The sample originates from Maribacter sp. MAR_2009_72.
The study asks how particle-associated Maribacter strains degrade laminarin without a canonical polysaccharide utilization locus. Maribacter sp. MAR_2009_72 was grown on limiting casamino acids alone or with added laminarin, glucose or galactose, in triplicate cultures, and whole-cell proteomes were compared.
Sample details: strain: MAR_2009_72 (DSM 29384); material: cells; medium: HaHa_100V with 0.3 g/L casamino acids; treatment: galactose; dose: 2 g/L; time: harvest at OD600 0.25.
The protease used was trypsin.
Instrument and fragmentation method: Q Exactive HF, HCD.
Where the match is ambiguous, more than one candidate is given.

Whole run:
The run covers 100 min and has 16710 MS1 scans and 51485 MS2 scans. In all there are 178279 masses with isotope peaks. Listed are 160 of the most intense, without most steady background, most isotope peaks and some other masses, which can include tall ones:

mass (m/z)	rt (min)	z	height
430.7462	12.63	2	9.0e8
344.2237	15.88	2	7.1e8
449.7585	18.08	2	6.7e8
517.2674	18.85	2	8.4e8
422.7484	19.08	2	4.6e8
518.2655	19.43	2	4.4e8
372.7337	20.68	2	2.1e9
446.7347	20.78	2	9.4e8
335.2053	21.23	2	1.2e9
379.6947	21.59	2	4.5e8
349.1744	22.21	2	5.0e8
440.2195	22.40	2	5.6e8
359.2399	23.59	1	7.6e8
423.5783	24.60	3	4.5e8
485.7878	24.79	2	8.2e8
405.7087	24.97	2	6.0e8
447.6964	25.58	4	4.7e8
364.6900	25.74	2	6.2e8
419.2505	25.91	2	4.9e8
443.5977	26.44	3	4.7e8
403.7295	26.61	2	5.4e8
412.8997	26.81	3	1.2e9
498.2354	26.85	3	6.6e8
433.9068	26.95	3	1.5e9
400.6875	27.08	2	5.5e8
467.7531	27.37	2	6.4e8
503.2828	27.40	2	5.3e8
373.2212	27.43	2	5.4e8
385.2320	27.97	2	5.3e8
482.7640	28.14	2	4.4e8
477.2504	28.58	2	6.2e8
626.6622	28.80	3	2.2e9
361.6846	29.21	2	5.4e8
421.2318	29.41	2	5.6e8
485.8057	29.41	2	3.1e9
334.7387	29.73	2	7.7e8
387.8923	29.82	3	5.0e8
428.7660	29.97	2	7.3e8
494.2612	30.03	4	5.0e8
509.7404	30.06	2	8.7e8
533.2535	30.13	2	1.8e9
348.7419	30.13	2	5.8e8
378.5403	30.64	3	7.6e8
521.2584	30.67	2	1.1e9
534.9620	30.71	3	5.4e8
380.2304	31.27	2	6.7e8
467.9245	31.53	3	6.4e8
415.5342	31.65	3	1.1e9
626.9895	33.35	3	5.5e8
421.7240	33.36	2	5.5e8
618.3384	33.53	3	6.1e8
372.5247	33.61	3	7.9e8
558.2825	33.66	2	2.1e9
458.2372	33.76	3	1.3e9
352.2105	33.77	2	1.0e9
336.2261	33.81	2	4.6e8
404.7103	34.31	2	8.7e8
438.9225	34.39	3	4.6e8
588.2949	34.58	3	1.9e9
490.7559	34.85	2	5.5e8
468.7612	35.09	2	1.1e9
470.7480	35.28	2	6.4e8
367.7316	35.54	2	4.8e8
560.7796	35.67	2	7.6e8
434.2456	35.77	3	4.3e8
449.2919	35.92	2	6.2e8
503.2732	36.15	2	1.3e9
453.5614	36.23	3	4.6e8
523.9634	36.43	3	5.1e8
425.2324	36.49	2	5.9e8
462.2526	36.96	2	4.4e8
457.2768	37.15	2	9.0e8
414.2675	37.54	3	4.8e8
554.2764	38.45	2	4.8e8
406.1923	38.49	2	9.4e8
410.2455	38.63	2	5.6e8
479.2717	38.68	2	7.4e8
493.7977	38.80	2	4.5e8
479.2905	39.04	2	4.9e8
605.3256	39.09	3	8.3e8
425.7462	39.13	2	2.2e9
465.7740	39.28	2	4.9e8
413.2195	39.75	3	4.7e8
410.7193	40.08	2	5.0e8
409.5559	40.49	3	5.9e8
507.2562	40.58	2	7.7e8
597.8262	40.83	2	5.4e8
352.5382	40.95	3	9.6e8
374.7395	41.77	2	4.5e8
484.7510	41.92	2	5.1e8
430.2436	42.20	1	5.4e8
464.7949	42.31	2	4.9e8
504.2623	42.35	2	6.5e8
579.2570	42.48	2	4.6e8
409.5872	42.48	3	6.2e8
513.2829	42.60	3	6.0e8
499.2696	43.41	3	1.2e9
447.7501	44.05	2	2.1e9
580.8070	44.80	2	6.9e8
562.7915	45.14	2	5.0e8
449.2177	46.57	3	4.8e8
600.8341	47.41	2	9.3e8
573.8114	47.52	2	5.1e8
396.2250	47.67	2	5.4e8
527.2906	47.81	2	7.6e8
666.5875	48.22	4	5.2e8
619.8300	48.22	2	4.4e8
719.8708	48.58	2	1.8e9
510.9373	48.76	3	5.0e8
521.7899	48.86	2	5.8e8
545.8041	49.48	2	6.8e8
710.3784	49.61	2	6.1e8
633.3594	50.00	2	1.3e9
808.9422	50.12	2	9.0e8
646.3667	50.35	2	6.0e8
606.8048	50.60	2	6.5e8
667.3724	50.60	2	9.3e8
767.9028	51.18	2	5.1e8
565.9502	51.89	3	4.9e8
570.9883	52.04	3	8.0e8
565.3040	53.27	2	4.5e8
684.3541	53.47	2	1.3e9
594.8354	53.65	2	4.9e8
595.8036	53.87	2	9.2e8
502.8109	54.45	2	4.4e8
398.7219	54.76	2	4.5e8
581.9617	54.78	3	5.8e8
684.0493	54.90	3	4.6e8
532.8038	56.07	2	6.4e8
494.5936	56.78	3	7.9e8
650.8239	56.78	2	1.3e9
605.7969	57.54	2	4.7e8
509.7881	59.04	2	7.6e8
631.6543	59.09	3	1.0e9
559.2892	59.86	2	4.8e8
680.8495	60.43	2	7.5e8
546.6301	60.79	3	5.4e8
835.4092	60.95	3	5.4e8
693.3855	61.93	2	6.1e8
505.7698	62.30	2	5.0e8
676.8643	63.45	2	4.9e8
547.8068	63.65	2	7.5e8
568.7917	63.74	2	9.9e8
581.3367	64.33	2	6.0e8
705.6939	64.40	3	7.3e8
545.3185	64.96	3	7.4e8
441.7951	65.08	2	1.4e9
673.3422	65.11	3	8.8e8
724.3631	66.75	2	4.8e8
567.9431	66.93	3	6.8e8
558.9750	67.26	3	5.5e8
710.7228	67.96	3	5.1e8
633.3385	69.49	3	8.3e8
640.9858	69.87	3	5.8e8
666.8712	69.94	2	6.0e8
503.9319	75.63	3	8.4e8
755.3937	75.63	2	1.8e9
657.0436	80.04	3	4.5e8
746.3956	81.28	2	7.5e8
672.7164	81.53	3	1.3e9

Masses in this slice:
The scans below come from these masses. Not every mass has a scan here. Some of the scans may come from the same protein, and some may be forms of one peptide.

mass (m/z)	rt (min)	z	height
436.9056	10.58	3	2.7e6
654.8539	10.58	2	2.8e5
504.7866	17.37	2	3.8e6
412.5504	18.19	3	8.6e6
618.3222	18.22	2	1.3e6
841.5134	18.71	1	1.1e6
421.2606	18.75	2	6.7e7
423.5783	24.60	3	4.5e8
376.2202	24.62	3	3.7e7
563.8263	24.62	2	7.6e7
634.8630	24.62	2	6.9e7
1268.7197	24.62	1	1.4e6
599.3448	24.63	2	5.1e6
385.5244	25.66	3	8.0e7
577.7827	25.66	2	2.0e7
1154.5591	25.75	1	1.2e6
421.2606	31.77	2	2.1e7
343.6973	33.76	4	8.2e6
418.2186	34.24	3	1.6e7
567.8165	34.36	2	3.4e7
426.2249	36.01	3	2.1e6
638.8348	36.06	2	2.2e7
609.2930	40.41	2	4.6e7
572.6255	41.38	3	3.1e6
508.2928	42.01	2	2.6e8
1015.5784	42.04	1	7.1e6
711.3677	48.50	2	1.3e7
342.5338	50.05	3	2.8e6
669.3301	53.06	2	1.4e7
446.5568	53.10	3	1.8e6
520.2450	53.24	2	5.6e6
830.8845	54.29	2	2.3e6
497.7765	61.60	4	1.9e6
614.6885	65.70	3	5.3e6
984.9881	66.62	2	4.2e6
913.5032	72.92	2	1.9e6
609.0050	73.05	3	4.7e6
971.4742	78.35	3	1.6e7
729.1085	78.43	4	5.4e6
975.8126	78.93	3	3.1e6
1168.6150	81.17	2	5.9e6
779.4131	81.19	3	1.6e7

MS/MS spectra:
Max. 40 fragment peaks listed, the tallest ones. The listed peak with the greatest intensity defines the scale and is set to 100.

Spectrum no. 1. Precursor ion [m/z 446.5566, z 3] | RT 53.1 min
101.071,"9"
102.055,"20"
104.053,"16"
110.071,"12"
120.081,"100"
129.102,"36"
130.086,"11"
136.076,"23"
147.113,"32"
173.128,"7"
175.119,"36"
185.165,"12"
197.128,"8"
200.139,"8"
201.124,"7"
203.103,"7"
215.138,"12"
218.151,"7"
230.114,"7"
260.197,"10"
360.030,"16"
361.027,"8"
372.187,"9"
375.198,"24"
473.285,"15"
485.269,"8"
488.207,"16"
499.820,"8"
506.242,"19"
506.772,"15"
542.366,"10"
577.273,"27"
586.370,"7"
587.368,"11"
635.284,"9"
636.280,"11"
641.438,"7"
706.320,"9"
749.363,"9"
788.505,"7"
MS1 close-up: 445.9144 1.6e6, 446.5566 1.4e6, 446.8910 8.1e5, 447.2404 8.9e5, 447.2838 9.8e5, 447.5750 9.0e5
Best match: TQAALFEAMAER (confidence 0.99)
Protein: MoxR-like ATPase (SAMN05192540_0104, A0A1H4J448, Maribacter dokdonensis)
Ion assignments: 175.119 y1, 375.198 y3, 506.242 y4, 577.273 y5, 706.320 y6, 230.114 b2, 372.187 b4, 485.269 b5, 101.071 immonium Q, 102.055 immonium E, 104.053 immonium M, 120.081 immonium F

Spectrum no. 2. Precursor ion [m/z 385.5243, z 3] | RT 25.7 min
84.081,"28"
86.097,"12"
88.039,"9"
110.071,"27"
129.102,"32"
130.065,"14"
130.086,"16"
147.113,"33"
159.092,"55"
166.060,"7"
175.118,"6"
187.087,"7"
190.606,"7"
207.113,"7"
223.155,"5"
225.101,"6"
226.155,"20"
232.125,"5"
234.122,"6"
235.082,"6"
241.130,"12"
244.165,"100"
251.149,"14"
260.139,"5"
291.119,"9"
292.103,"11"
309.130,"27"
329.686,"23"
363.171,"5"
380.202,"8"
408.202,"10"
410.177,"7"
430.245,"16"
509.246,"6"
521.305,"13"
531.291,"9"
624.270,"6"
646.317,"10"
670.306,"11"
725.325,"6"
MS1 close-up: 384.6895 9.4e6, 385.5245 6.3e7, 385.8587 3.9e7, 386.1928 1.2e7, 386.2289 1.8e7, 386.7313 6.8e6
Best match: GNHVTDTWPK (confidence 0.99)
Protein: Large ribosomal subunit protein bL21 (rplU, A0ABY0UZA4, Maribacter dokdonensis)
Ion assignments: 147.113 y1, 244.165 y2, 430.245 y3, 531.291 y4, 646.317 y5, 309.130 b3, 408.202 b4, 509.246 b5, 624.270 b6, 725.325 b7, 129.102 y1-18, 130.086 y1-17, 226.155 y2-18, 207.113 y3-17^2, 291.119 b3-18, 292.103 b3-17, 380.202 a4, 84.081 immonium K-17, 88.039 immonium D, 110.071 immonium H, 159.092 immonium W

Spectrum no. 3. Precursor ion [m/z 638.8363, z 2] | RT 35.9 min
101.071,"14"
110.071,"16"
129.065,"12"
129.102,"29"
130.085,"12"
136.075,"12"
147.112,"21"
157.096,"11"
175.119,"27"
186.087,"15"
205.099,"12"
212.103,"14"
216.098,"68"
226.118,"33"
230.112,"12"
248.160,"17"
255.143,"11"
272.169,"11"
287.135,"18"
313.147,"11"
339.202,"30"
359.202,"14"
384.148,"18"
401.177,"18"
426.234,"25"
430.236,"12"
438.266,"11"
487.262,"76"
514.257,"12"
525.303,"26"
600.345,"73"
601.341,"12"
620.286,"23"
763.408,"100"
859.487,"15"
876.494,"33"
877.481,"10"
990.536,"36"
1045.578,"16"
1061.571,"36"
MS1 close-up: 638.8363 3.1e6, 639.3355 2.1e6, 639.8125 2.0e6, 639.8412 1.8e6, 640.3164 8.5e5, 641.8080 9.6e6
Best match: TNANLYLGASPR (confidence 0.99)
Protein: MoxR-like ATPase (SAMN05192540_0104, A0A1H4J448, Maribacter dokdonensis)
Ion assignments: 175.119 y1, 272.169 y2, 359.202 y3, 430.236 y4, 487.262 y5, 600.345 y6, 763.408 y7, 876.494 y8, 990.536 y9, 1061.571 y10, 216.098 b2, 287.135 b3, 401.177 b4, 514.257 b5, 255.143 y2-17, 384.148 b4-17, 101.071 internal-GA-28, 129.065 internal-GA, 186.087 internal-NA, 313.147 internal-GASP, 136.075 immonium Y

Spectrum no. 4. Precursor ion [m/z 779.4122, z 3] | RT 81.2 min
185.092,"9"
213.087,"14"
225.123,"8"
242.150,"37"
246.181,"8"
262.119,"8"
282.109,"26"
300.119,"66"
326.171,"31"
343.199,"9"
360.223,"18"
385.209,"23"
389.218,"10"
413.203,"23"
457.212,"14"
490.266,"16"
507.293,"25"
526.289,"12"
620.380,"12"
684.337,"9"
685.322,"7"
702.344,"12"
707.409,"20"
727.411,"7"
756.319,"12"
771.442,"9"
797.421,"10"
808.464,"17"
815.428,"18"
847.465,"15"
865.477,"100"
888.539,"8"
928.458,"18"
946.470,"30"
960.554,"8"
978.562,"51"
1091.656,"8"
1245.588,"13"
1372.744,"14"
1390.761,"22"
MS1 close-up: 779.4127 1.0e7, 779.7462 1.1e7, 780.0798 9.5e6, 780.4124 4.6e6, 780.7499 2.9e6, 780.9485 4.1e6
Best match: IQFTPDLMPSDILGTSIFNVK (confidence 0.99)
Protein: MoxR-like ATPase (SAMN05192540_0104, A0A1H4J448, Maribacter dokdonensis)
Ion assignments: 246.181 y2, 360.223 y3, 507.293 y4, 620.380 y5, 707.409 y6, 808.464 y7, 865.477 y8, 978.562 y9, 1091.656 y10, 1390.761 y13, 242.150 b2, 389.218 b3, 490.266 b4, 702.344 b6, 815.428 b7, 946.470 b8, 1245.588 b11, 343.199 y3-17, 847.465 y8-18, 960.554 y9-18, 1372.744 y13-18, 225.123 b2-17, 684.337 b6-18, 685.322 b6-17, 797.421 b7-18, 928.458 b8-18, 185.092 internal-PS, 213.087 internal-PD, 262.119 internal-FN, 282.109 internal-PSD-18, 300.119 internal-PSD, 326.171 internal-PDL, 413.203 internal-PSDI, 457.212 internal-PDLM, 526.289 internal-PSDIL

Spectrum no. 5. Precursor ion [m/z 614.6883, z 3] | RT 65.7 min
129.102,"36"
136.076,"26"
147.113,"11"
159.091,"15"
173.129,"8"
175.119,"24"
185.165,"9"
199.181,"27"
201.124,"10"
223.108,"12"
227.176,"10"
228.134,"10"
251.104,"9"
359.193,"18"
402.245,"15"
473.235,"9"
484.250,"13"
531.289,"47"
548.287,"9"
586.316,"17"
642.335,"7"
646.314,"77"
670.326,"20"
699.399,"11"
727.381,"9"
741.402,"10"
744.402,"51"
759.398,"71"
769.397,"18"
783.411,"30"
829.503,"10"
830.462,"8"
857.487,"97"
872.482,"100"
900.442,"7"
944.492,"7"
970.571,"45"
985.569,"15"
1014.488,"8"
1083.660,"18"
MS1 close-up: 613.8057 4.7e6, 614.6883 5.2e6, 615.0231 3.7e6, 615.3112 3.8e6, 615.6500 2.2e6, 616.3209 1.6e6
Best match: KGPIFSNIILIDEINR (confidence 0.99)
Protein: MoxR-like ATPase (SAMN05192540_0104, A0A1H4J448, Maribacter dokdonensis)
Ion assignments: 175.119 y1, 402.245 y3, 531.289 y4, 646.314 y5, 759.398 y6, 872.482 y7, 985.569 y8, 744.402 b7, 857.487 b8, 970.571 b9, 1083.660 b10, 727.381 b7-17, 199.181 internal-II-28, 227.176 internal-II, 228.134 internal-NI

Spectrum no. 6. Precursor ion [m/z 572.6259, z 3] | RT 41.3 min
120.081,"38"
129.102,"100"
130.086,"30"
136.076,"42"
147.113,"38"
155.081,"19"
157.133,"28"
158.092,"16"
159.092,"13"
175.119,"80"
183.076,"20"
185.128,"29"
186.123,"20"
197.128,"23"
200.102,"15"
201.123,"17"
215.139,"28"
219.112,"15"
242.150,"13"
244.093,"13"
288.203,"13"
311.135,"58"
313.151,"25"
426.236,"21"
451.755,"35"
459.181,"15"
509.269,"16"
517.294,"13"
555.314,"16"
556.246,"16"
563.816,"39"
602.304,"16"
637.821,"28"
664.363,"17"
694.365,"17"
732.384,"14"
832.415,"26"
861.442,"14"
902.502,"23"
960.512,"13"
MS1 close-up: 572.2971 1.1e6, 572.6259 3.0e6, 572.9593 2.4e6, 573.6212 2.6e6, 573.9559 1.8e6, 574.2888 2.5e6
Best match: no peptide assigned

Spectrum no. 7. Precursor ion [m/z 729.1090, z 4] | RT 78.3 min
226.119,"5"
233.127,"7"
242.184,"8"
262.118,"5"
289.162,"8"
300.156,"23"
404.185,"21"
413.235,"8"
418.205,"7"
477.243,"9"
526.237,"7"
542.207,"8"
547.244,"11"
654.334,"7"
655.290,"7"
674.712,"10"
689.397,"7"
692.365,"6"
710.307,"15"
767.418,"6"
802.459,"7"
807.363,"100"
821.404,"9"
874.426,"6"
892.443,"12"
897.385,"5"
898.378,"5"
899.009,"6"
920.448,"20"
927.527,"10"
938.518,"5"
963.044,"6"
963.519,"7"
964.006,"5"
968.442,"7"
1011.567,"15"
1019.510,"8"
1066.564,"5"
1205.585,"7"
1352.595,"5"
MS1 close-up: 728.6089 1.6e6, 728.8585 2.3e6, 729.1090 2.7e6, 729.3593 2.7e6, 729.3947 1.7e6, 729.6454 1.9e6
Best match: DAILKPGGWQFGMTGFGEVLPYEENR via the M+2 peak (confidence 0.90)
Ion assignments: 289.162 y2, 418.205 y3, 547.244 y4, 710.307 y5, 807.363 y6, 404.185 y6^2, 920.448 y7, 1019.510 y8, 1205.585 y10, 300.156 b3, 413.235 b4, 938.518 b9, 1066.564 b10, 242.184 internal-LK, 262.118 internal-GFG, 526.237 internal-PGGWQ

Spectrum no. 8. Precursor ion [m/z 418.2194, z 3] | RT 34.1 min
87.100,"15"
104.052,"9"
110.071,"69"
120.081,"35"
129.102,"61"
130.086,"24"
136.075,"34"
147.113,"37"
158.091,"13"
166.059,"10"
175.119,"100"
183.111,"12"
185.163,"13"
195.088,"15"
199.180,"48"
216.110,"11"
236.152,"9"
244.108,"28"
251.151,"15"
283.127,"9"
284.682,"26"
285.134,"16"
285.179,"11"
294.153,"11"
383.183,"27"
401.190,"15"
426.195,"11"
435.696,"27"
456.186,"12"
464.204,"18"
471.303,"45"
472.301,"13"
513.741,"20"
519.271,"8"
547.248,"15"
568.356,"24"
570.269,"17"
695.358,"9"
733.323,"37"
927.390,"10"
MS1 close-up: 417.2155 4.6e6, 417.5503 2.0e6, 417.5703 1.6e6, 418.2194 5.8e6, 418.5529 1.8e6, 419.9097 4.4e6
Best match: IIVGHWQEDR (confidence 0.99)
Ion assignments: 175.119 y1, 547.248 y4, 733.323 y5, 435.696 y6^2, 927.390 y7, 464.204 y7^2, 513.741 y8^2, 158.091 y1-17, 199.180 a2, 110.071 immonium H

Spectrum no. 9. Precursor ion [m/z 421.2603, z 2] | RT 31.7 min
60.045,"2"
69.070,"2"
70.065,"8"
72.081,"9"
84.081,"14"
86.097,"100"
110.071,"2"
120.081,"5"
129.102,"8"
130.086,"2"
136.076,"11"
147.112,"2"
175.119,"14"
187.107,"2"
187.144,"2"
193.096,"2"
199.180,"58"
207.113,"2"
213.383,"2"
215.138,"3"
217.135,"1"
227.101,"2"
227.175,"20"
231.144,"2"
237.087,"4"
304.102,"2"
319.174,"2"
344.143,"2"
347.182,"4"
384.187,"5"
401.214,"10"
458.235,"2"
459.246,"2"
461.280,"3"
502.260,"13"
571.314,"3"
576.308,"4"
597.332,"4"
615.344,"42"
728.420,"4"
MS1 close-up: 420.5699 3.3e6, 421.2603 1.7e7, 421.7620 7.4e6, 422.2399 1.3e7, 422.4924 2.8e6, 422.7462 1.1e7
Best match: IILTPER (confidence 0.99)
Protein: MoxR-like ATPase (SAMN05192540_0104, A0A1H4J448, Maribacter dokdonensis)
Ion assignments: 175.119 y1, 401.214 y3, 502.260 y4, 615.344 y5, 227.175 b2, 384.187 y3-17, 597.332 y5-18, 199.180 a2, 187.144 internal-LT-28, 215.138 internal-LT, 227.101 internal-PE, 70.065 immonium P, 86.097 immonium L/I

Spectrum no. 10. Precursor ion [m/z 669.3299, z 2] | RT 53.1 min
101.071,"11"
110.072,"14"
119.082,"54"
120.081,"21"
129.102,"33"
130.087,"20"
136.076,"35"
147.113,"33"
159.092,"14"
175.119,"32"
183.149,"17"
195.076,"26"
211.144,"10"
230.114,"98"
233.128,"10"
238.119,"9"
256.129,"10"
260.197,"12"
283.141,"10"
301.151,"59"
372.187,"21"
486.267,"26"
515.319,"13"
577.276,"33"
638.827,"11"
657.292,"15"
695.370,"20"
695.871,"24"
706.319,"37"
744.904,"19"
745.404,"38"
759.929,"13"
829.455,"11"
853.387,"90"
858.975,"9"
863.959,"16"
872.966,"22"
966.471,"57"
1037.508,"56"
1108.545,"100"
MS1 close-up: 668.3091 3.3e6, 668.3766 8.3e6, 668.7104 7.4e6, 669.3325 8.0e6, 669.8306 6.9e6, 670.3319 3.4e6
The same neutral mass as scan 1, in a different charge state and at about the same time. The peaks in common include scan 1's b2, b4, y1, y5 and y6.
Best match: TQAALFEAMAER (confidence 0.99)
Protein: MoxR-like ATPase (SAMN05192540_0104, A0A1H4J448, Maribacter dokdonensis)
Ion assignments: 175.119 y1, 577.276 y5, 706.319 y6, 853.387 y7, 966.471 y8, 1037.508 y9, 1108.545 y10, 230.114 b2, 301.151 b3, 372.187 b4, 283.141 b3-18, 101.071 immonium Q, 120.081 immonium F

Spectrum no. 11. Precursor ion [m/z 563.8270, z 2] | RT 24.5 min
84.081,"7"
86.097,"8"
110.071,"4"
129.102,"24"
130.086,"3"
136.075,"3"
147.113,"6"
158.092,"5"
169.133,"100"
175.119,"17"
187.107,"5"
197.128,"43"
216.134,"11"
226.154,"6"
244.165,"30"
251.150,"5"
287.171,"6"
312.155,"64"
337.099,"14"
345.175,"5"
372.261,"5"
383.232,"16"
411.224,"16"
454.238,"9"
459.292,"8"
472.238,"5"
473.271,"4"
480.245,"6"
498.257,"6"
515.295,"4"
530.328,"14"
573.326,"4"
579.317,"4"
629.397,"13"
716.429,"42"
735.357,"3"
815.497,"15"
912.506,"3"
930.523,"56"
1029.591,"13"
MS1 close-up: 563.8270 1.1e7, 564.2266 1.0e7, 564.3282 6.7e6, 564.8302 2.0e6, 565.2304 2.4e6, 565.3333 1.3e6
Best match: PVDVSVASKPK (confidence 0.99)
Protein: Large ribosomal subunit protein bL21 (rplU, A0ABY0UZA4, Maribacter dokdonensis)
Ion assignments: 147.113 y1, 244.165 y2, 372.261 y3, 459.292 y4, 530.328 y5, 629.397 y6, 716.429 y7, 815.497 y8, 930.523 y9, 1029.591 y10, 515.295 y10^2, 197.128 b2, 312.155 b3, 411.224 b4, 498.257 b5, 129.102 y1-18, 130.086 y1-17, 226.154 y2-18, 912.506 y9-18, 480.245 b5-18, 579.317 b6-18, 169.133 a2, 187.107 internal-VS, 216.134 internal-SK, 287.171 internal-ASK, 345.175 internal-SVAS, 84.081 immonium K-17

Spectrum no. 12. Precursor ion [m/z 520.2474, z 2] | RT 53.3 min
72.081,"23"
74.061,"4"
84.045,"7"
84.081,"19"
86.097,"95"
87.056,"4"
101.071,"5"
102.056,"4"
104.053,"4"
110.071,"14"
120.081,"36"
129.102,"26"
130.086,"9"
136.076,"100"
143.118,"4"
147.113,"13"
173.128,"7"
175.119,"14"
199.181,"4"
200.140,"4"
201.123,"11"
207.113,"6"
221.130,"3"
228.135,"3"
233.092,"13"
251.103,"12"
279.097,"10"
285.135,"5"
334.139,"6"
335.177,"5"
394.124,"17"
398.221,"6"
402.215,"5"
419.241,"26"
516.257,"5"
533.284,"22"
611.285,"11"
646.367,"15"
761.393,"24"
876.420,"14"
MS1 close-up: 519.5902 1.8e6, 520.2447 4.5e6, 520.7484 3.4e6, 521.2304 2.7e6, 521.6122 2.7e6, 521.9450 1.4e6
Best match: YDDLNPFR (confidence 0.99)
Ion assignments: 175.119 y1, 419.241 y3, 533.284 y4, 646.367 y5, 761.393 y6, 876.420 y7, 279.097 b2, 394.124 b3, 402.215 y3-17, 516.257 y4-17, 251.103 a2, 200.140 internal-LN-28, 228.135 internal-LN, 86.097 immonium L/I, 87.056 immonium N, 120.081 immonium F, 136.076 immonium Y

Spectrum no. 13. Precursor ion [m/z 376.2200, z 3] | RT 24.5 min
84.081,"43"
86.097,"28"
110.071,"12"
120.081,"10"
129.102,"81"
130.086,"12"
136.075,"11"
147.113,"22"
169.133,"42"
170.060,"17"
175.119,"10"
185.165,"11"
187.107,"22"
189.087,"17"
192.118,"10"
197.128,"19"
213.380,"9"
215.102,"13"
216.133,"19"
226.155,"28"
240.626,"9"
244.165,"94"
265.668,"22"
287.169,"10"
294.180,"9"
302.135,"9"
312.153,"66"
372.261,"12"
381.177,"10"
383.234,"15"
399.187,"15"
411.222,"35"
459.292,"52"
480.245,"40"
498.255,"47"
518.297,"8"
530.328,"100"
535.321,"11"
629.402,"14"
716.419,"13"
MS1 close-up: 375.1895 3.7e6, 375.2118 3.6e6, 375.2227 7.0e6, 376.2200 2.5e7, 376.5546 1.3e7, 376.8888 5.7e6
Same neutral mass as scan 11, at another charge and at about the same time. Recurring here: scan 11's b4, b5, y1, y2, y3, y4, y5 and y6.
Best match: PVDVSVASKPK (confidence 0.99)
Protein: Large ribosomal subunit protein bL21 (rplU, A0ABY0UZA4, Maribacter dokdonensis)
Ion assignments: 147.113 y1, 244.165 y2, 372.261 y3, 459.292 y4, 530.328 y5, 265.668 y5^2, 629.402 y6, 197.128 b2, 312.153 b3, 411.222 b4, 498.255 b5, 129.102 y1-18, 130.086 y1-17, 226.155 y2-18, 480.245 b5-18, 169.133 a2, 187.107 internal-VS, 215.102 internal-VD, 216.133 internal-SK, 287.169 internal-ASK, 302.135 internal-DVS, 84.081 immonium K-17

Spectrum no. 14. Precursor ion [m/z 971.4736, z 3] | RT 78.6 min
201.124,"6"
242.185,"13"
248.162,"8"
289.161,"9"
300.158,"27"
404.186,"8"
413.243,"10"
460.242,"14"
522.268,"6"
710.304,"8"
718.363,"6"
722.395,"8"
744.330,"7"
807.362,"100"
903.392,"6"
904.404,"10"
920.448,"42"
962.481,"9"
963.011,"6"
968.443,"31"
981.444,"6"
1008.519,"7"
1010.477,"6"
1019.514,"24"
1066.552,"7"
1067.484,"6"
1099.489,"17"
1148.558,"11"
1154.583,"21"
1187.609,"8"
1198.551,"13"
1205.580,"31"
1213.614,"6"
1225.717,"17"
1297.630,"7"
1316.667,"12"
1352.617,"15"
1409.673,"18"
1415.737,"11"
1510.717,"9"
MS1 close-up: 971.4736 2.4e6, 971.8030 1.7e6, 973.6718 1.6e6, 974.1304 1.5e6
Best match: DAILKPGGWQFGMTGFGEVLPYEENR via the M+1 peak (confidence 0.98)
Ion assignments: 289.161 y2, 710.304 y5, 807.362 y6, 404.186 y6^2, 920.448 y7, 1019.514 y8, 1148.558 y9, 1205.580 y10, 1409.673 y12, 1510.717 y13, 300.158 b3, 413.243 b4, 1297.630 y23-18^2, 242.185 internal-LK

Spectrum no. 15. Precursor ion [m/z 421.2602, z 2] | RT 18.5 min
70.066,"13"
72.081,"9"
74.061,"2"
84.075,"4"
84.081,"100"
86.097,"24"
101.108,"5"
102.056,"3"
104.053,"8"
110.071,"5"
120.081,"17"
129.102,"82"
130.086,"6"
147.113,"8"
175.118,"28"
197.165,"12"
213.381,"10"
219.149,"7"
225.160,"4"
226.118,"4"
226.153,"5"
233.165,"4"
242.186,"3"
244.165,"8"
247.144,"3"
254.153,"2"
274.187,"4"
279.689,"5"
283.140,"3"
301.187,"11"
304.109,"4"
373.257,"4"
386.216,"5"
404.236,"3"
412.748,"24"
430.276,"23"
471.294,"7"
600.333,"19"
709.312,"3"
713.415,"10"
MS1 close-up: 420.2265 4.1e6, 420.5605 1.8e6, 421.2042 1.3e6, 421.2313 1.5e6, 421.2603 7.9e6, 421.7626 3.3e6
Best match: KIEGIGPK (confidence 0.99)
Protein: Large ribosomal subunit protein bL21 (rplU, A0ABY0UZA4, Maribacter dokdonensis)
Ion assignments: 147.113 y1, 244.165 y2, 301.187 y3, 471.294 y5, 600.333 y6, 713.415 y7, 242.186 b2, 129.102 y1-18, 130.086 y1-17, 226.153 y2-18, 225.160 b2-17, 101.108 a1, 412.748 p-17^2, 70.066 immonium P, 84.081 immonium K-17, 86.097 immonium L/I, 102.056 immonium E

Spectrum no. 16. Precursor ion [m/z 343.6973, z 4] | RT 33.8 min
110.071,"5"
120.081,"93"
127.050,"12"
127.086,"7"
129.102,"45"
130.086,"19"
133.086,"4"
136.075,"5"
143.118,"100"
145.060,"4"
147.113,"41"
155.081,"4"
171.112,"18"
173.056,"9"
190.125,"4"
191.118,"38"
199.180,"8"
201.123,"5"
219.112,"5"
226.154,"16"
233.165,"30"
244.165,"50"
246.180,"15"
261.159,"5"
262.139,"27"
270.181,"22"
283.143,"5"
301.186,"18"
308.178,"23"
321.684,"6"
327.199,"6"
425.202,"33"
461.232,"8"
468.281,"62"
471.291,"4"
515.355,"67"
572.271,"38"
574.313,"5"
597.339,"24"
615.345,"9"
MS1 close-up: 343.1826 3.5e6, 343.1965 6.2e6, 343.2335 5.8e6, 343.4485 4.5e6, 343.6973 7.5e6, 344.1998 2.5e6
Best match: GDDLKKIEGIGPK via the M+2 peak (confidence 0.90)
Protein: Large ribosomal subunit protein bL21 (rplU, A0ABY0UZA4, Maribacter dokdonensis)
Ion assignments: 147.113 y1, 244.165 y2, 301.186 y3, 471.291 y5, 173.056 b2, 129.102 y1-18, 130.086 y1-17, 226.154 y2-18, 145.060 a2

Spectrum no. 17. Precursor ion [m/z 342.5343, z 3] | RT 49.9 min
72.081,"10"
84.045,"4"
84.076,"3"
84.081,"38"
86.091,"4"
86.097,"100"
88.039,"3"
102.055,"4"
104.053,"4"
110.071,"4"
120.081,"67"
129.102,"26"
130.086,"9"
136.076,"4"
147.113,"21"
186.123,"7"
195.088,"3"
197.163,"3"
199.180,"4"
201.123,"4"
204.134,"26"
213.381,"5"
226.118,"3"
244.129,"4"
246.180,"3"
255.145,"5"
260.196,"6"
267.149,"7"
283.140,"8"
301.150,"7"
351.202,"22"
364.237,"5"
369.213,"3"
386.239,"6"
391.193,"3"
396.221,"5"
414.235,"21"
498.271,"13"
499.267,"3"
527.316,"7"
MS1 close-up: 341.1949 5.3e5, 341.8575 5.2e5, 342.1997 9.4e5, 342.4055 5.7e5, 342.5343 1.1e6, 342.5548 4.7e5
Best match: KGDLLFFGK via the M+1 peak (confidence 0.99)
Ion assignments: 147.113 y1, 204.134 y2, 351.202 y3, 498.271 y4, 186.123 b2, 301.150 b3, 414.235 b4, 527.316 b5, 129.102 y1-18, 130.086 y1-17, 283.140 b3-18, 396.221 b4-18, 386.239 a4, 84.081 immonium K-17, 86.097 immonium L/I, 88.039 immonium D, 120.081 immonium F

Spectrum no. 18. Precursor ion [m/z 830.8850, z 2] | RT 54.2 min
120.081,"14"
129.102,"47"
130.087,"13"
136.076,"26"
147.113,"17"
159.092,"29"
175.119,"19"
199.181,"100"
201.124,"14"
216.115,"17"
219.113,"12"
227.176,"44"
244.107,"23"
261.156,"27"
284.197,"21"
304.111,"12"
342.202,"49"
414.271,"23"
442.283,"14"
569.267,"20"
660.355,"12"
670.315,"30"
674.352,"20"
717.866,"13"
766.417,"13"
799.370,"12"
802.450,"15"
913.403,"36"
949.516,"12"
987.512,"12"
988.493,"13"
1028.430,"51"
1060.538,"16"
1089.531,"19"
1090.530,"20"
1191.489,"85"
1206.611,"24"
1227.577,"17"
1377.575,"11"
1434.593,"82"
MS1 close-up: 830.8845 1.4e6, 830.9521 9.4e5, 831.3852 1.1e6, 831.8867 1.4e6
Best match: IIGWYDNETGYSSR (confidence 0.99)
Protein: Glyceraldehyde 3-phosphate dehydrogenase (SAMN05192545_0443, A0ABY0U236, Maribacter dokdonensis)
Ion assignments: 175.119 y1, 569.267 y5, 670.315 y6, 913.403 y8, 1028.430 y9, 1191.489 y10, 1377.575 y11, 1434.593 y12, 227.176 b2, 284.197 b3, 199.181 a2, 216.115 internal-GW-28, 244.107 internal-GW, 136.076 immonium Y, 159.092 immonium W
Looks chimeric with: ILDIEQFKADNLNK, charge 2, m/z 830.95; its peaks: 147.113 y1, 261.156 y2, 342.202 b3, 674.352 y6, 949.516 y8, 1206.611 y10

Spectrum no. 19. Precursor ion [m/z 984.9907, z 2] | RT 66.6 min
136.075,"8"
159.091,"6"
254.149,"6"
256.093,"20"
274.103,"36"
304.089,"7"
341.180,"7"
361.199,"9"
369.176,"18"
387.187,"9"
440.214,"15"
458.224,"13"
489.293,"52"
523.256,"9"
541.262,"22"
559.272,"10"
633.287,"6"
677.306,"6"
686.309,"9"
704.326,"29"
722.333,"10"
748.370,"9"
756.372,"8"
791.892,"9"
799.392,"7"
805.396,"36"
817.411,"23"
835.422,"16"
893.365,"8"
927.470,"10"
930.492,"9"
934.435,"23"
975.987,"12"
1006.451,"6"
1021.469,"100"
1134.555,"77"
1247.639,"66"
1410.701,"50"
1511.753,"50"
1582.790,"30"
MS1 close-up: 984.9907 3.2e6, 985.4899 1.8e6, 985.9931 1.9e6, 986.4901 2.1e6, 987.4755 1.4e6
Best match: unknown

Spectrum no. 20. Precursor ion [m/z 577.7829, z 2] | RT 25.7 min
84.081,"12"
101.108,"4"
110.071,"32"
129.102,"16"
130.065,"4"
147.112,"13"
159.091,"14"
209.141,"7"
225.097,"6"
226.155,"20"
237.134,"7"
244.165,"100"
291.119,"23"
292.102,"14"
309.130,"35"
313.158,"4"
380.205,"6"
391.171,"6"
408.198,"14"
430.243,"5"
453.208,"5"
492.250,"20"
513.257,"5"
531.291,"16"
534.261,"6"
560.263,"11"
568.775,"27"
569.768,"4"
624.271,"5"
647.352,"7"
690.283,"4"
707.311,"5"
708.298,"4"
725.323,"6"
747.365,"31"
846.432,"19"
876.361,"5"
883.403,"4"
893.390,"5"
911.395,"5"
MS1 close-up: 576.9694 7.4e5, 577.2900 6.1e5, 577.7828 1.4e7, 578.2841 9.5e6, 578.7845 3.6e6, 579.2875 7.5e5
Same neutral mass as scan 2, at another charge and at about the same time. Shared peaks include that scan's b3, b4, b6, b7, y1, y2, y3 and y4.
Best match: GNHVTDTWPK (confidence 0.99)
Protein: Large ribosomal subunit protein bL21 (rplU, A0ABY0UZA4, Maribacter dokdonensis)
Ion assignments: 147.112 y1, 244.165 y2, 430.243 y3, 531.291 y4, 747.365 y6, 846.432 y7, 492.250 y8^2, 309.130 b3, 408.198 b4, 624.271 b6, 725.323 b7, 911.395 b8, 129.102 y1-18, 226.155 y2-18, 291.119 b3-18, 292.102 b3-17, 391.171 b4-17, 707.311 b7-18, 708.298 b7-17, 893.390 b8-18, 380.205 a4, 883.403 a8, 568.775 p-18^2, 209.141 internal-HV-28, 237.134 internal-HV, 453.208 internal-HVTD, 84.081 immonium K-17, 101.108 immonium K, 110.071 immonium H, 159.091 immonium W

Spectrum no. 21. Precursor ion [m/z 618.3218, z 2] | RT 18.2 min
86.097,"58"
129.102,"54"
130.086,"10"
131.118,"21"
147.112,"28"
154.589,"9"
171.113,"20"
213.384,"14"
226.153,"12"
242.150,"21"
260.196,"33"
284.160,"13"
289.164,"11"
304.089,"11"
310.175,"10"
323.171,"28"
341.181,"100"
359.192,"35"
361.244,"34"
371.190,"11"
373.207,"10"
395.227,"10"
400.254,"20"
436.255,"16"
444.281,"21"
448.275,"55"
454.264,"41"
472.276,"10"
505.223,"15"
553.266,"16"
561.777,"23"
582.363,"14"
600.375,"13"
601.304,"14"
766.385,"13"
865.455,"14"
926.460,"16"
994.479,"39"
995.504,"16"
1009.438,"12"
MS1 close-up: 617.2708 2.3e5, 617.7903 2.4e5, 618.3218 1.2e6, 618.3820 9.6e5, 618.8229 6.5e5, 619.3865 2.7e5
Best match: IQEVDRGQYK (confidence 0.99)
Ion assignments: 147.112 y1, 310.175 y2, 766.385 y6, 865.455 y7, 994.479 y8, 561.777 y9^2, 242.150 b2, 371.190 b3, 926.460 b8, 129.102 y1-18, 130.086 y1-17, 553.266 y9-17^2, 86.097 immonium L/I

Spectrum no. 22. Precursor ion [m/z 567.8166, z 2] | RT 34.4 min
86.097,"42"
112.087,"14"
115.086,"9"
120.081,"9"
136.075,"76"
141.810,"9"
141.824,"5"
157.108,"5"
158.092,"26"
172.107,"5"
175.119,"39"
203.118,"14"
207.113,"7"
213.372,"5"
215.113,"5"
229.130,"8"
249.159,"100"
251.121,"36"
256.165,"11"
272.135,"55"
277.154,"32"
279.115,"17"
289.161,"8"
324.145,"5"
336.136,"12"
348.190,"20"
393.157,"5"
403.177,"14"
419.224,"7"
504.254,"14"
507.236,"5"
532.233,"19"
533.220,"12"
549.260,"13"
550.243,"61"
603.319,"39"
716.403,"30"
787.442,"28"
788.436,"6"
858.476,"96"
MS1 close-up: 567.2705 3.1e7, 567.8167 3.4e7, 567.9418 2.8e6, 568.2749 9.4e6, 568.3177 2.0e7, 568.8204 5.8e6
Best match: YIAAIVNNTR (confidence 0.99)
Protein: MoxR-like ATPase (SAMN05192540_0104, A0A1H4J448, Maribacter dokdonensis)
Ion assignments: 175.119 y1, 504.254 y4, 603.319 y5, 716.403 y6, 787.442 y7, 858.476 y8, 277.154 b2, 348.190 b3, 419.224 b4, 157.108 y1-18, 158.092 y1-17, 249.159 a2, 256.165 internal-IAA, 86.097 immonium L/I, 112.087 immonium R-17, 136.075 immonium Y

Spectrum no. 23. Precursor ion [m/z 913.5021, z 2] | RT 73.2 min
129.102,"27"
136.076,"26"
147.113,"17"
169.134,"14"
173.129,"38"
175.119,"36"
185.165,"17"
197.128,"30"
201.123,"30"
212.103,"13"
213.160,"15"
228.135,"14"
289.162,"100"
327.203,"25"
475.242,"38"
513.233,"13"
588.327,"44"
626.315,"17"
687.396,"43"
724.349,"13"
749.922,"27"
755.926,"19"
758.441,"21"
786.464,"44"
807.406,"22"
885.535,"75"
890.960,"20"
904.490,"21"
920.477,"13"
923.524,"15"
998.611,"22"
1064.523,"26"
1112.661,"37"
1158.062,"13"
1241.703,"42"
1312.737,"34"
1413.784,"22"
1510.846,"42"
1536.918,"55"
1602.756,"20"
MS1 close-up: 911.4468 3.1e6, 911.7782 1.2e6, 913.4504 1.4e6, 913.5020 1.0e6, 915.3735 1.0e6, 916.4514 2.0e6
Best match: SLNPTAENIVVVIWNR via the M+1 peak (confidence 0.95)
Ion assignments: 175.119 y1, 289.162 y2, 475.242 y3, 588.327 y4, 687.396 y5, 786.464 y6, 885.535 y7, 998.611 y8, 1112.661 y9, 1241.703 y10, 1312.737 y11, 1413.784 y12, 1510.846 y13, 755.926 y13^2, 201.123 b2, 173.129 a2, 904.490 p-17^2, 185.165 internal-IV-28, 212.103 internal-NP, 213.160 internal-IV, 228.135 internal-LN, 327.203 internal-NIV, 513.233 internal-PTAEN, 626.315 internal-PTAENI

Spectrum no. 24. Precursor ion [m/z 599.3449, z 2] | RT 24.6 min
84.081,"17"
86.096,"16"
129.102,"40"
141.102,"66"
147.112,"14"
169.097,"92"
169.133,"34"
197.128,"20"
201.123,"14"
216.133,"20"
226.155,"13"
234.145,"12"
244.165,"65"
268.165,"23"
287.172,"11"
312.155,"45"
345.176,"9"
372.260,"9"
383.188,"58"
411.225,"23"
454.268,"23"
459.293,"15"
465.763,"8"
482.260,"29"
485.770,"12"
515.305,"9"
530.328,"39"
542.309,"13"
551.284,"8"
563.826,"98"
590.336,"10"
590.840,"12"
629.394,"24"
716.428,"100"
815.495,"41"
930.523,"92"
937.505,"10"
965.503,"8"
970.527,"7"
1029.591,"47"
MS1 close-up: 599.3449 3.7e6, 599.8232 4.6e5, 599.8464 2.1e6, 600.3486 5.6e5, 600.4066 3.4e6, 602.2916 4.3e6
Relative to scan 11, the neutral mass is about 71.04 Da heavier. The two peak together, so the shorter may have broken off the longer in the ion source. Shared peaks include that scan's y3, y4, y5, y6, y7, y8, y9 and y10. Moved by the same mass: scan 11's b2 to 268.165 (b3 here), b3 to 383.188 (b4 here), b4 to 482.260 (b5 here).
Best match: APVDVSVASKPK (confidence 0.99)
Protein: Large ribosomal subunit protein bL21 (rplU, A0ABY0UZA4, Maribacter dokdonensis)
Ion assignments: 147.112 y1, 244.165 y2, 372.260 y3, 459.293 y4, 530.328 y5, 629.394 y6, 716.428 y7, 815.495 y8, 930.523 y9, 465.763 y9^2, 1029.591 y10, 563.826 y11^2, 169.097 b2, 268.165 b3, 383.188 b4, 482.260 b5, 129.102 y1-18, 226.155 y2-18, 551.284 b6-18, 937.505 b10-17, 141.102 a2, 454.268 a5, 590.336 p-18^2, 169.133 internal-PV-28, 197.128 internal-PV, 216.133 internal-SK, 287.172 internal-ASK, 312.155 internal-PVD, 345.176 internal-SVAS, 411.225 internal-PVDV, 84.081 immonium K-17, 590.840 p-18^2 M+1

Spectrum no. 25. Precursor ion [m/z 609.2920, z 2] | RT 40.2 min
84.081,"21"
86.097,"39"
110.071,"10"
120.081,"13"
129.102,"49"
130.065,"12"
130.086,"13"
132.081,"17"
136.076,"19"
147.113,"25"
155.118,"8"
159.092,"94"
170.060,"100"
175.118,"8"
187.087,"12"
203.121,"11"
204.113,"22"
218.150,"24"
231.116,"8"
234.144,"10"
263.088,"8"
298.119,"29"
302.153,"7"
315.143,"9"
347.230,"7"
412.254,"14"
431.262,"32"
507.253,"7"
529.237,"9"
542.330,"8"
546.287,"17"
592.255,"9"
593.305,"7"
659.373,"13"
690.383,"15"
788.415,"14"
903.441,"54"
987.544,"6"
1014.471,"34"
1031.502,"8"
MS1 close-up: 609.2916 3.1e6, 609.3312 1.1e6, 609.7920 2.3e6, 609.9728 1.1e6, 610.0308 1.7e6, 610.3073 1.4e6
Best match: WQDELDGGVAK (confidence 0.99)
Protein: Large ribosomal subunit protein bL21 (rplU, A0ABY0UZA4, Maribacter dokdonensis)
Ion assignments: 147.113 y1, 218.150 y2, 431.262 y5, 546.287 y6, 659.373 y7, 788.415 y8, 903.441 y9, 1031.502 y10, 315.143 b2, 129.102 y1-18, 130.086 y1-17, 1014.471 y10-17, 507.253 y10-18^2, 298.119 b2-17, 84.081 immonium K-17, 86.097 immonium L/I, 159.092 immonium W

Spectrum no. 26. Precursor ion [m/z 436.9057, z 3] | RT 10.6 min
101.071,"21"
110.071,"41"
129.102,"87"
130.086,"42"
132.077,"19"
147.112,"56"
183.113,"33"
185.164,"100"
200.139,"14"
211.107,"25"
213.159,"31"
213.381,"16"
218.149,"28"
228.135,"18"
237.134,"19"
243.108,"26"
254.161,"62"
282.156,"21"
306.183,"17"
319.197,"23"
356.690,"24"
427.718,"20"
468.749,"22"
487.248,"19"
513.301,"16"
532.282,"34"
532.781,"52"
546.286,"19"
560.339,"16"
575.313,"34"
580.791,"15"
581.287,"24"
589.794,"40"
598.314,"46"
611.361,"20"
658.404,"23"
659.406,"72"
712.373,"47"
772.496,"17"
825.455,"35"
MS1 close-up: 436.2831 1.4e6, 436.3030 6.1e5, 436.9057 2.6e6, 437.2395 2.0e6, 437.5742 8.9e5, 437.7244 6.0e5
Best match: LNQQLHQQTAK (confidence 0.99)
Ion assignments: 147.112 y1, 218.149 y2, 319.197 y3, 575.313 y5, 712.373 y6, 356.690 y6^2, 825.455 y7, 598.314 y10^2, 228.135 b2, 546.286 b9^2, 129.102 y1-18, 130.086 y1-17, 468.749 y8-17^2, 532.282 y9-18^2, 532.781 y9-17^2, 589.794 y10-17^2, 211.107 b2-17, 487.248 b8-17^2, 200.139 a2, 243.108 internal-NQ, 101.071 immonium Q, 110.071 immonium H

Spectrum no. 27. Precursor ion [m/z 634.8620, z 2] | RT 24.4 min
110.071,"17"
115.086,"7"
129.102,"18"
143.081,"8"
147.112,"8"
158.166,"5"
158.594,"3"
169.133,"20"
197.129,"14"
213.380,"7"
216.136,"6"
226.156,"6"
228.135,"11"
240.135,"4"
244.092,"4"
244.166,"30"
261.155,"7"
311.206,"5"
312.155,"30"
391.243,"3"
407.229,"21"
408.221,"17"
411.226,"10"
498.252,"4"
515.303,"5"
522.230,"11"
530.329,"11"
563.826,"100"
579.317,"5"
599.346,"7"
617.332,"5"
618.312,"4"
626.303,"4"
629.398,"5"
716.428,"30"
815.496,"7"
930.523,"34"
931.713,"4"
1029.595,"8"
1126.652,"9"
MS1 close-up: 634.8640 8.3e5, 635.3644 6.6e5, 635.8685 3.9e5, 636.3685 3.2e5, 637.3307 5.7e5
Against scan 24, the neutral mass is about 71.03 Da heavier. The two peak together, so the shorter may have broken off the longer in the ion source. The peaks in common include that scan's y2, y5, y6, y7, y8, y9, y10 and y11^2. Shifted by that mass: that scan's b2 to 240.135 (b3 here).
Best match: AAPVDVSVASKPK (confidence 0.99)
Protein: Large ribosomal subunit protein bL21 (rplU, A0ABY0UZA4, Maribacter dokdonensis)
Ion assignments: 147.112 y1, 244.166 y2, 530.329 y5, 629.398 y6, 716.428 y7, 815.496 y8, 930.523 y9, 1029.595 y10, 515.303 y10^2, 1126.652 y11, 563.826 y11^2, 599.346 y12^2, 143.081 b2, 240.135 b3, 129.102 y1-18, 226.156 y2-18, 115.086 a2, 169.133 internal-PV-28, 197.129 internal-PV, 216.136 internal-SK, 312.155 internal-PVD, 411.226 internal-PVDV, 498.252 internal-PVDVS

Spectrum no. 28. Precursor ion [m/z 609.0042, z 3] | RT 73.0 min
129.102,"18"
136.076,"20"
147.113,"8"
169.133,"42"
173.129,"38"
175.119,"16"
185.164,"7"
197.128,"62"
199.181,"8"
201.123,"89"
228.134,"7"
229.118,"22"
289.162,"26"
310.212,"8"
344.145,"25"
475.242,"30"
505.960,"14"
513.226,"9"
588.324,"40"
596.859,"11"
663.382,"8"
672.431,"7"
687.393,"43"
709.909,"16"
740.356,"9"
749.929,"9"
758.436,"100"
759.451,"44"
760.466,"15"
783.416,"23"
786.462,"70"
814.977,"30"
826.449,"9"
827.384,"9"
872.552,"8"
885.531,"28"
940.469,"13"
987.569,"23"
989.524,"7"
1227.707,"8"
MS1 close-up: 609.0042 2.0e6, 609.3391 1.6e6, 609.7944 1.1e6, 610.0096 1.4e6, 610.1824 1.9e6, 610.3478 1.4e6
Best match: SLNPTAENIVVVIWNR (confidence 0.99)
Ion assignments: 175.119 y1, 289.162 y2, 475.242 y3, 588.324 y4, 687.393 y5, 786.462 y6, 885.531 y7, 201.123 b2, 827.384 b8, 940.469 b9, 173.129 a2, 228.134 internal-LN, 513.226 internal-PTAEN

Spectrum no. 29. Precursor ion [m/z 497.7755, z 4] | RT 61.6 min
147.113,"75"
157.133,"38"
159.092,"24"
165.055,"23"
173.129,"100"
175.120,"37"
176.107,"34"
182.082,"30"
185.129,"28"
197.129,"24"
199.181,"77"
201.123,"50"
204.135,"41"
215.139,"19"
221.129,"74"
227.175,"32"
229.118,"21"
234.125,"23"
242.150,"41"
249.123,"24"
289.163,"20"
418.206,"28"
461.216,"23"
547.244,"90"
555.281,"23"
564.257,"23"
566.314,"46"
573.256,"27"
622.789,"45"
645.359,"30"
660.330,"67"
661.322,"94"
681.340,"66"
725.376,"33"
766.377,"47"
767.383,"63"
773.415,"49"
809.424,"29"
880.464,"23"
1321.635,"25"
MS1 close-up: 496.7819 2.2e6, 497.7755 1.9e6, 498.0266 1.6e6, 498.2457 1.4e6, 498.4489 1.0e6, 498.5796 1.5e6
Best match: LQLALKPDWNKDMLFR (confidence 0.99)
Ion assignments: 175.120 y1, 566.314 y4, 681.340 y5, 809.424 y6, 555.281 y8^2, 1321.635 y10, 661.322 y10^2, 725.376 y11^2, 242.150 b2, 159.092 immonium W

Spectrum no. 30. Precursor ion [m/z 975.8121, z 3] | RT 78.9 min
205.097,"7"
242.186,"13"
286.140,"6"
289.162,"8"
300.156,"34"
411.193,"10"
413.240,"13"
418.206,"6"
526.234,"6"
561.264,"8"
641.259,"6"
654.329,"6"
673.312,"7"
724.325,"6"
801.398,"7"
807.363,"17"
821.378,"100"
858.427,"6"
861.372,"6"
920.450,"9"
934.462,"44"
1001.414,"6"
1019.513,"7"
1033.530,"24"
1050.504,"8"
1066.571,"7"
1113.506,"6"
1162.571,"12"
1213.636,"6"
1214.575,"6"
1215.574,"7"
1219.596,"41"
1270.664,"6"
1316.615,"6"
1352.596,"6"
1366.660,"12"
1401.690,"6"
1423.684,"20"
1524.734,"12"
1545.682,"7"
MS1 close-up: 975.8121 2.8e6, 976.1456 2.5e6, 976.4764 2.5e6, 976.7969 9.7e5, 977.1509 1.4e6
Best match: DAILKPGGWQFGMTGFGEVLPYE[+14.0157]ENR (confidence 0.80); or DAILKPGGWQFGMTGFGEVLPYEE[+14.0157]NR (confidence 0.05)
These differ only in where the modification sits.
Ion assignments, taking the likeliest candidate: 289.162 y2, 418.206 y3, 561.264 y4, 724.325 y5, 821.378 y6, 411.193 y6^2, 934.462 y7, 1033.530 y8, 1162.571 y9, 1219.596 y10, 1366.660 y11, 1423.684 y12, 1524.734 y13, 300.156 b3, 413.240 b4, 1066.571 b10, 1213.636 b11, 1270.664 b12, 1401.690 b13, 205.097 internal-FG, 242.186 internal-LK, 286.140 internal-GEV, 673.312 internal-PGGWQF

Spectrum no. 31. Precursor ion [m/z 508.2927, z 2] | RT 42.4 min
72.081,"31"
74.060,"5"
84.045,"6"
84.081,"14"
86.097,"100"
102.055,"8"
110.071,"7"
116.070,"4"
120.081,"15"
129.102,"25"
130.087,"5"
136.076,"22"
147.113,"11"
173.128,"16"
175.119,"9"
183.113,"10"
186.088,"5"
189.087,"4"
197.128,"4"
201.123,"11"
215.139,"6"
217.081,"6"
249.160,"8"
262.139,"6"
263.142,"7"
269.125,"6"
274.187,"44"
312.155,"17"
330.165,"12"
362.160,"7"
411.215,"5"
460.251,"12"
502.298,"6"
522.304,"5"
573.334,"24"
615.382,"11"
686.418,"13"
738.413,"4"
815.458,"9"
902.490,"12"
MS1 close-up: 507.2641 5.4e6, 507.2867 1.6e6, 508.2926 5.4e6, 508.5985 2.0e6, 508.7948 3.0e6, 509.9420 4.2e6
Best match: ISEIIADVR (confidence 0.99)
Protein: Large ribosomal subunit protein bL21 (rplU, A0ABY0UZA4, Maribacter dokdonensis)
Ion assignments: 175.119 y1, 274.187 y2, 460.251 y4, 573.334 y5, 686.418 y6, 815.458 y7, 902.490 y8, 201.123 b2, 330.165 b3, 183.113 b2-18, 312.155 b3-18, 173.128 a2, 189.087 internal-SE-28, 217.081 internal-SE, 72.081 immonium V, 84.045 immonium E-18, 86.097 immonium L/I, 102.055 immonium E

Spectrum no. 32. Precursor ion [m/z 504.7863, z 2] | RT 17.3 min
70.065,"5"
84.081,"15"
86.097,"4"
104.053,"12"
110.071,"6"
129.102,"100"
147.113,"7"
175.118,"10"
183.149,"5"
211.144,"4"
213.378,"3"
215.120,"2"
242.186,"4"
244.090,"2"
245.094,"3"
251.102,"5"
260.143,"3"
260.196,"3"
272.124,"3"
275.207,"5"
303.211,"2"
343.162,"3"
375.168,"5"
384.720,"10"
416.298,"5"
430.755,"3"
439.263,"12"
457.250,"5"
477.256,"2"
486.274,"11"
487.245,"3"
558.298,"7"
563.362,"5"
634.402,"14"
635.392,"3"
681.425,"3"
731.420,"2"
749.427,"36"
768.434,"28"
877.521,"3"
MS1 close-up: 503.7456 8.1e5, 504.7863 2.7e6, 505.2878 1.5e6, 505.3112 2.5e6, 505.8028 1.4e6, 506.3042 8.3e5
Best match: MKDAFLKR (confidence 0.99)
Ion assignments: 175.118 y1, 303.211 y2, 416.298 y3, 563.362 y4, 634.402 y5, 749.427 y6, 877.521 y7, 439.263 y7^2, 260.143 b2, 375.168 b3, 731.420 y6-18, 430.755 y7-17^2, 84.081 immonium K-17, 86.097 immonium L/I, 104.053 immonium M

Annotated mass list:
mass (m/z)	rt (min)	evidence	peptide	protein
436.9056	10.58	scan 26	LNQQLHQQTAK	-
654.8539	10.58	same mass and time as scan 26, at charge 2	LNQQLHQQTAK	-
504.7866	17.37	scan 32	MKDAFLKR	-
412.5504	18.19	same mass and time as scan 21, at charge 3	IQEVDRGQYK	-
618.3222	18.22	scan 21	IQEVDRGQYK	-
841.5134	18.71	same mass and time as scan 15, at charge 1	KIEGIGPK	rplU
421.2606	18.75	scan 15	KIEGIGPK	rplU
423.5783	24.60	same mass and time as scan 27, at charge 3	AAPVDVSVASKPK	rplU
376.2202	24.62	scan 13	PVDVSVASKPK	rplU
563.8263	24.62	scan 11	PVDVSVASKPK	rplU
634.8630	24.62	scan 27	AAPVDVSVASKPK	rplU
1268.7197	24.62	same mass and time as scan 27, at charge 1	AAPVDVSVASKPK	rplU
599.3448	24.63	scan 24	APVDVSVASKPK	rplU
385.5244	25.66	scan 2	GNHVTDTWPK	rplU
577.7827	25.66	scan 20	GNHVTDTWPK	rplU
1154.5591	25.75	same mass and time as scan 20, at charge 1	GNHVTDTWPK	rplU
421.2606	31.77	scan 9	IILTPER	MoxR-like ATPase (A0A1H4J448)
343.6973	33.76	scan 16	GDDLKKIEGIGPK via the M+2 peak	rplU
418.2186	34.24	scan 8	IIVGHWQEDR	-
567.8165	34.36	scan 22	YIAAIVNNTR	MoxR-like ATPase (A0A1H4J448)
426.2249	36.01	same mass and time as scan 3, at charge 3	TNANLYLGASPR	MoxR-like ATPase (A0A1H4J448)
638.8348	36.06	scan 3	TNANLYLGASPR	MoxR-like ATPase (A0A1H4J448)
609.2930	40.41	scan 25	WQDELDGGVAK	rplU
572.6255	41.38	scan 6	no label	-
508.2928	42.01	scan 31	ISEIIADVR	rplU
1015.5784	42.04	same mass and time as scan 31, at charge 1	ISEIIADVR	rplU
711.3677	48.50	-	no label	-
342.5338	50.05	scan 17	KGDLLFFGK via the M+1 peak	-
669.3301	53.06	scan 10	TQAALFEAMAER	MoxR-like ATPase (A0A1H4J448)
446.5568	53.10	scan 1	TQAALFEAMAER	MoxR-like ATPase (A0A1H4J448)
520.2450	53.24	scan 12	YDDLNPFR	-
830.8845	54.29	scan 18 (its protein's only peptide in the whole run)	IIGWYDNETGYSSR	Glyceraldehyde 3-phosphate dehydrogenase (A0ABY0U236) (rests on one peptide)
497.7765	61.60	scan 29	LQLALKPDWNKDMLFR	-
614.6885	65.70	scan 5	KGPIFSNIILIDEINR	MoxR-like ATPase (A0A1H4J448)
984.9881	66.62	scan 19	no label	-
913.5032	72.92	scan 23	SLNPTAENIVVVIWNR via the M+1 peak	-
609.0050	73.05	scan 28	SLNPTAENIVVVIWNR	-
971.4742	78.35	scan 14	DAILKPGGWQFGMTGFGEVLPYEENR via the M+1 peak	-
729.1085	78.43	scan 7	DAILKPGGWQFGMTGFGEVLPYEENR via the M+2 peak	-
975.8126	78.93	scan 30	DAILKPGGWQFGMTGFGEVLPYE[+14.0157]ENR (site uncertain)	-
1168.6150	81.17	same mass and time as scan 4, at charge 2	IQFTPDLMPSDILGTSIFNVK	MoxR-like ATPase (A0A1H4J448)
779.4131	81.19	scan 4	IQFTPDLMPSDILGTSIFNVK	MoxR-like ATPase (A0A1H4J448)

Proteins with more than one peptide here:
- Scans 1, 3, 4, 5, 9, 10 and 22: 6 peptides of MoxR-like ATPase (SAMN05192540_0104, A0A1H4J448, Maribacter dokdonensis). These scans cover residues 85-105, 113-128, 133-144, 245-266 and 304-310 of its 332 residues.
- Scans 2, 11, 13, 15, 16, 20, 24, 25, 27 and 31: 8 peptides of Large ribosomal subunit protein bL21 (rplU, A0ABY0UZA4, Maribacter dokdonensis). These scans cover residues 125-137, 145-157, 181-199 and 215-225 of its 225 residues.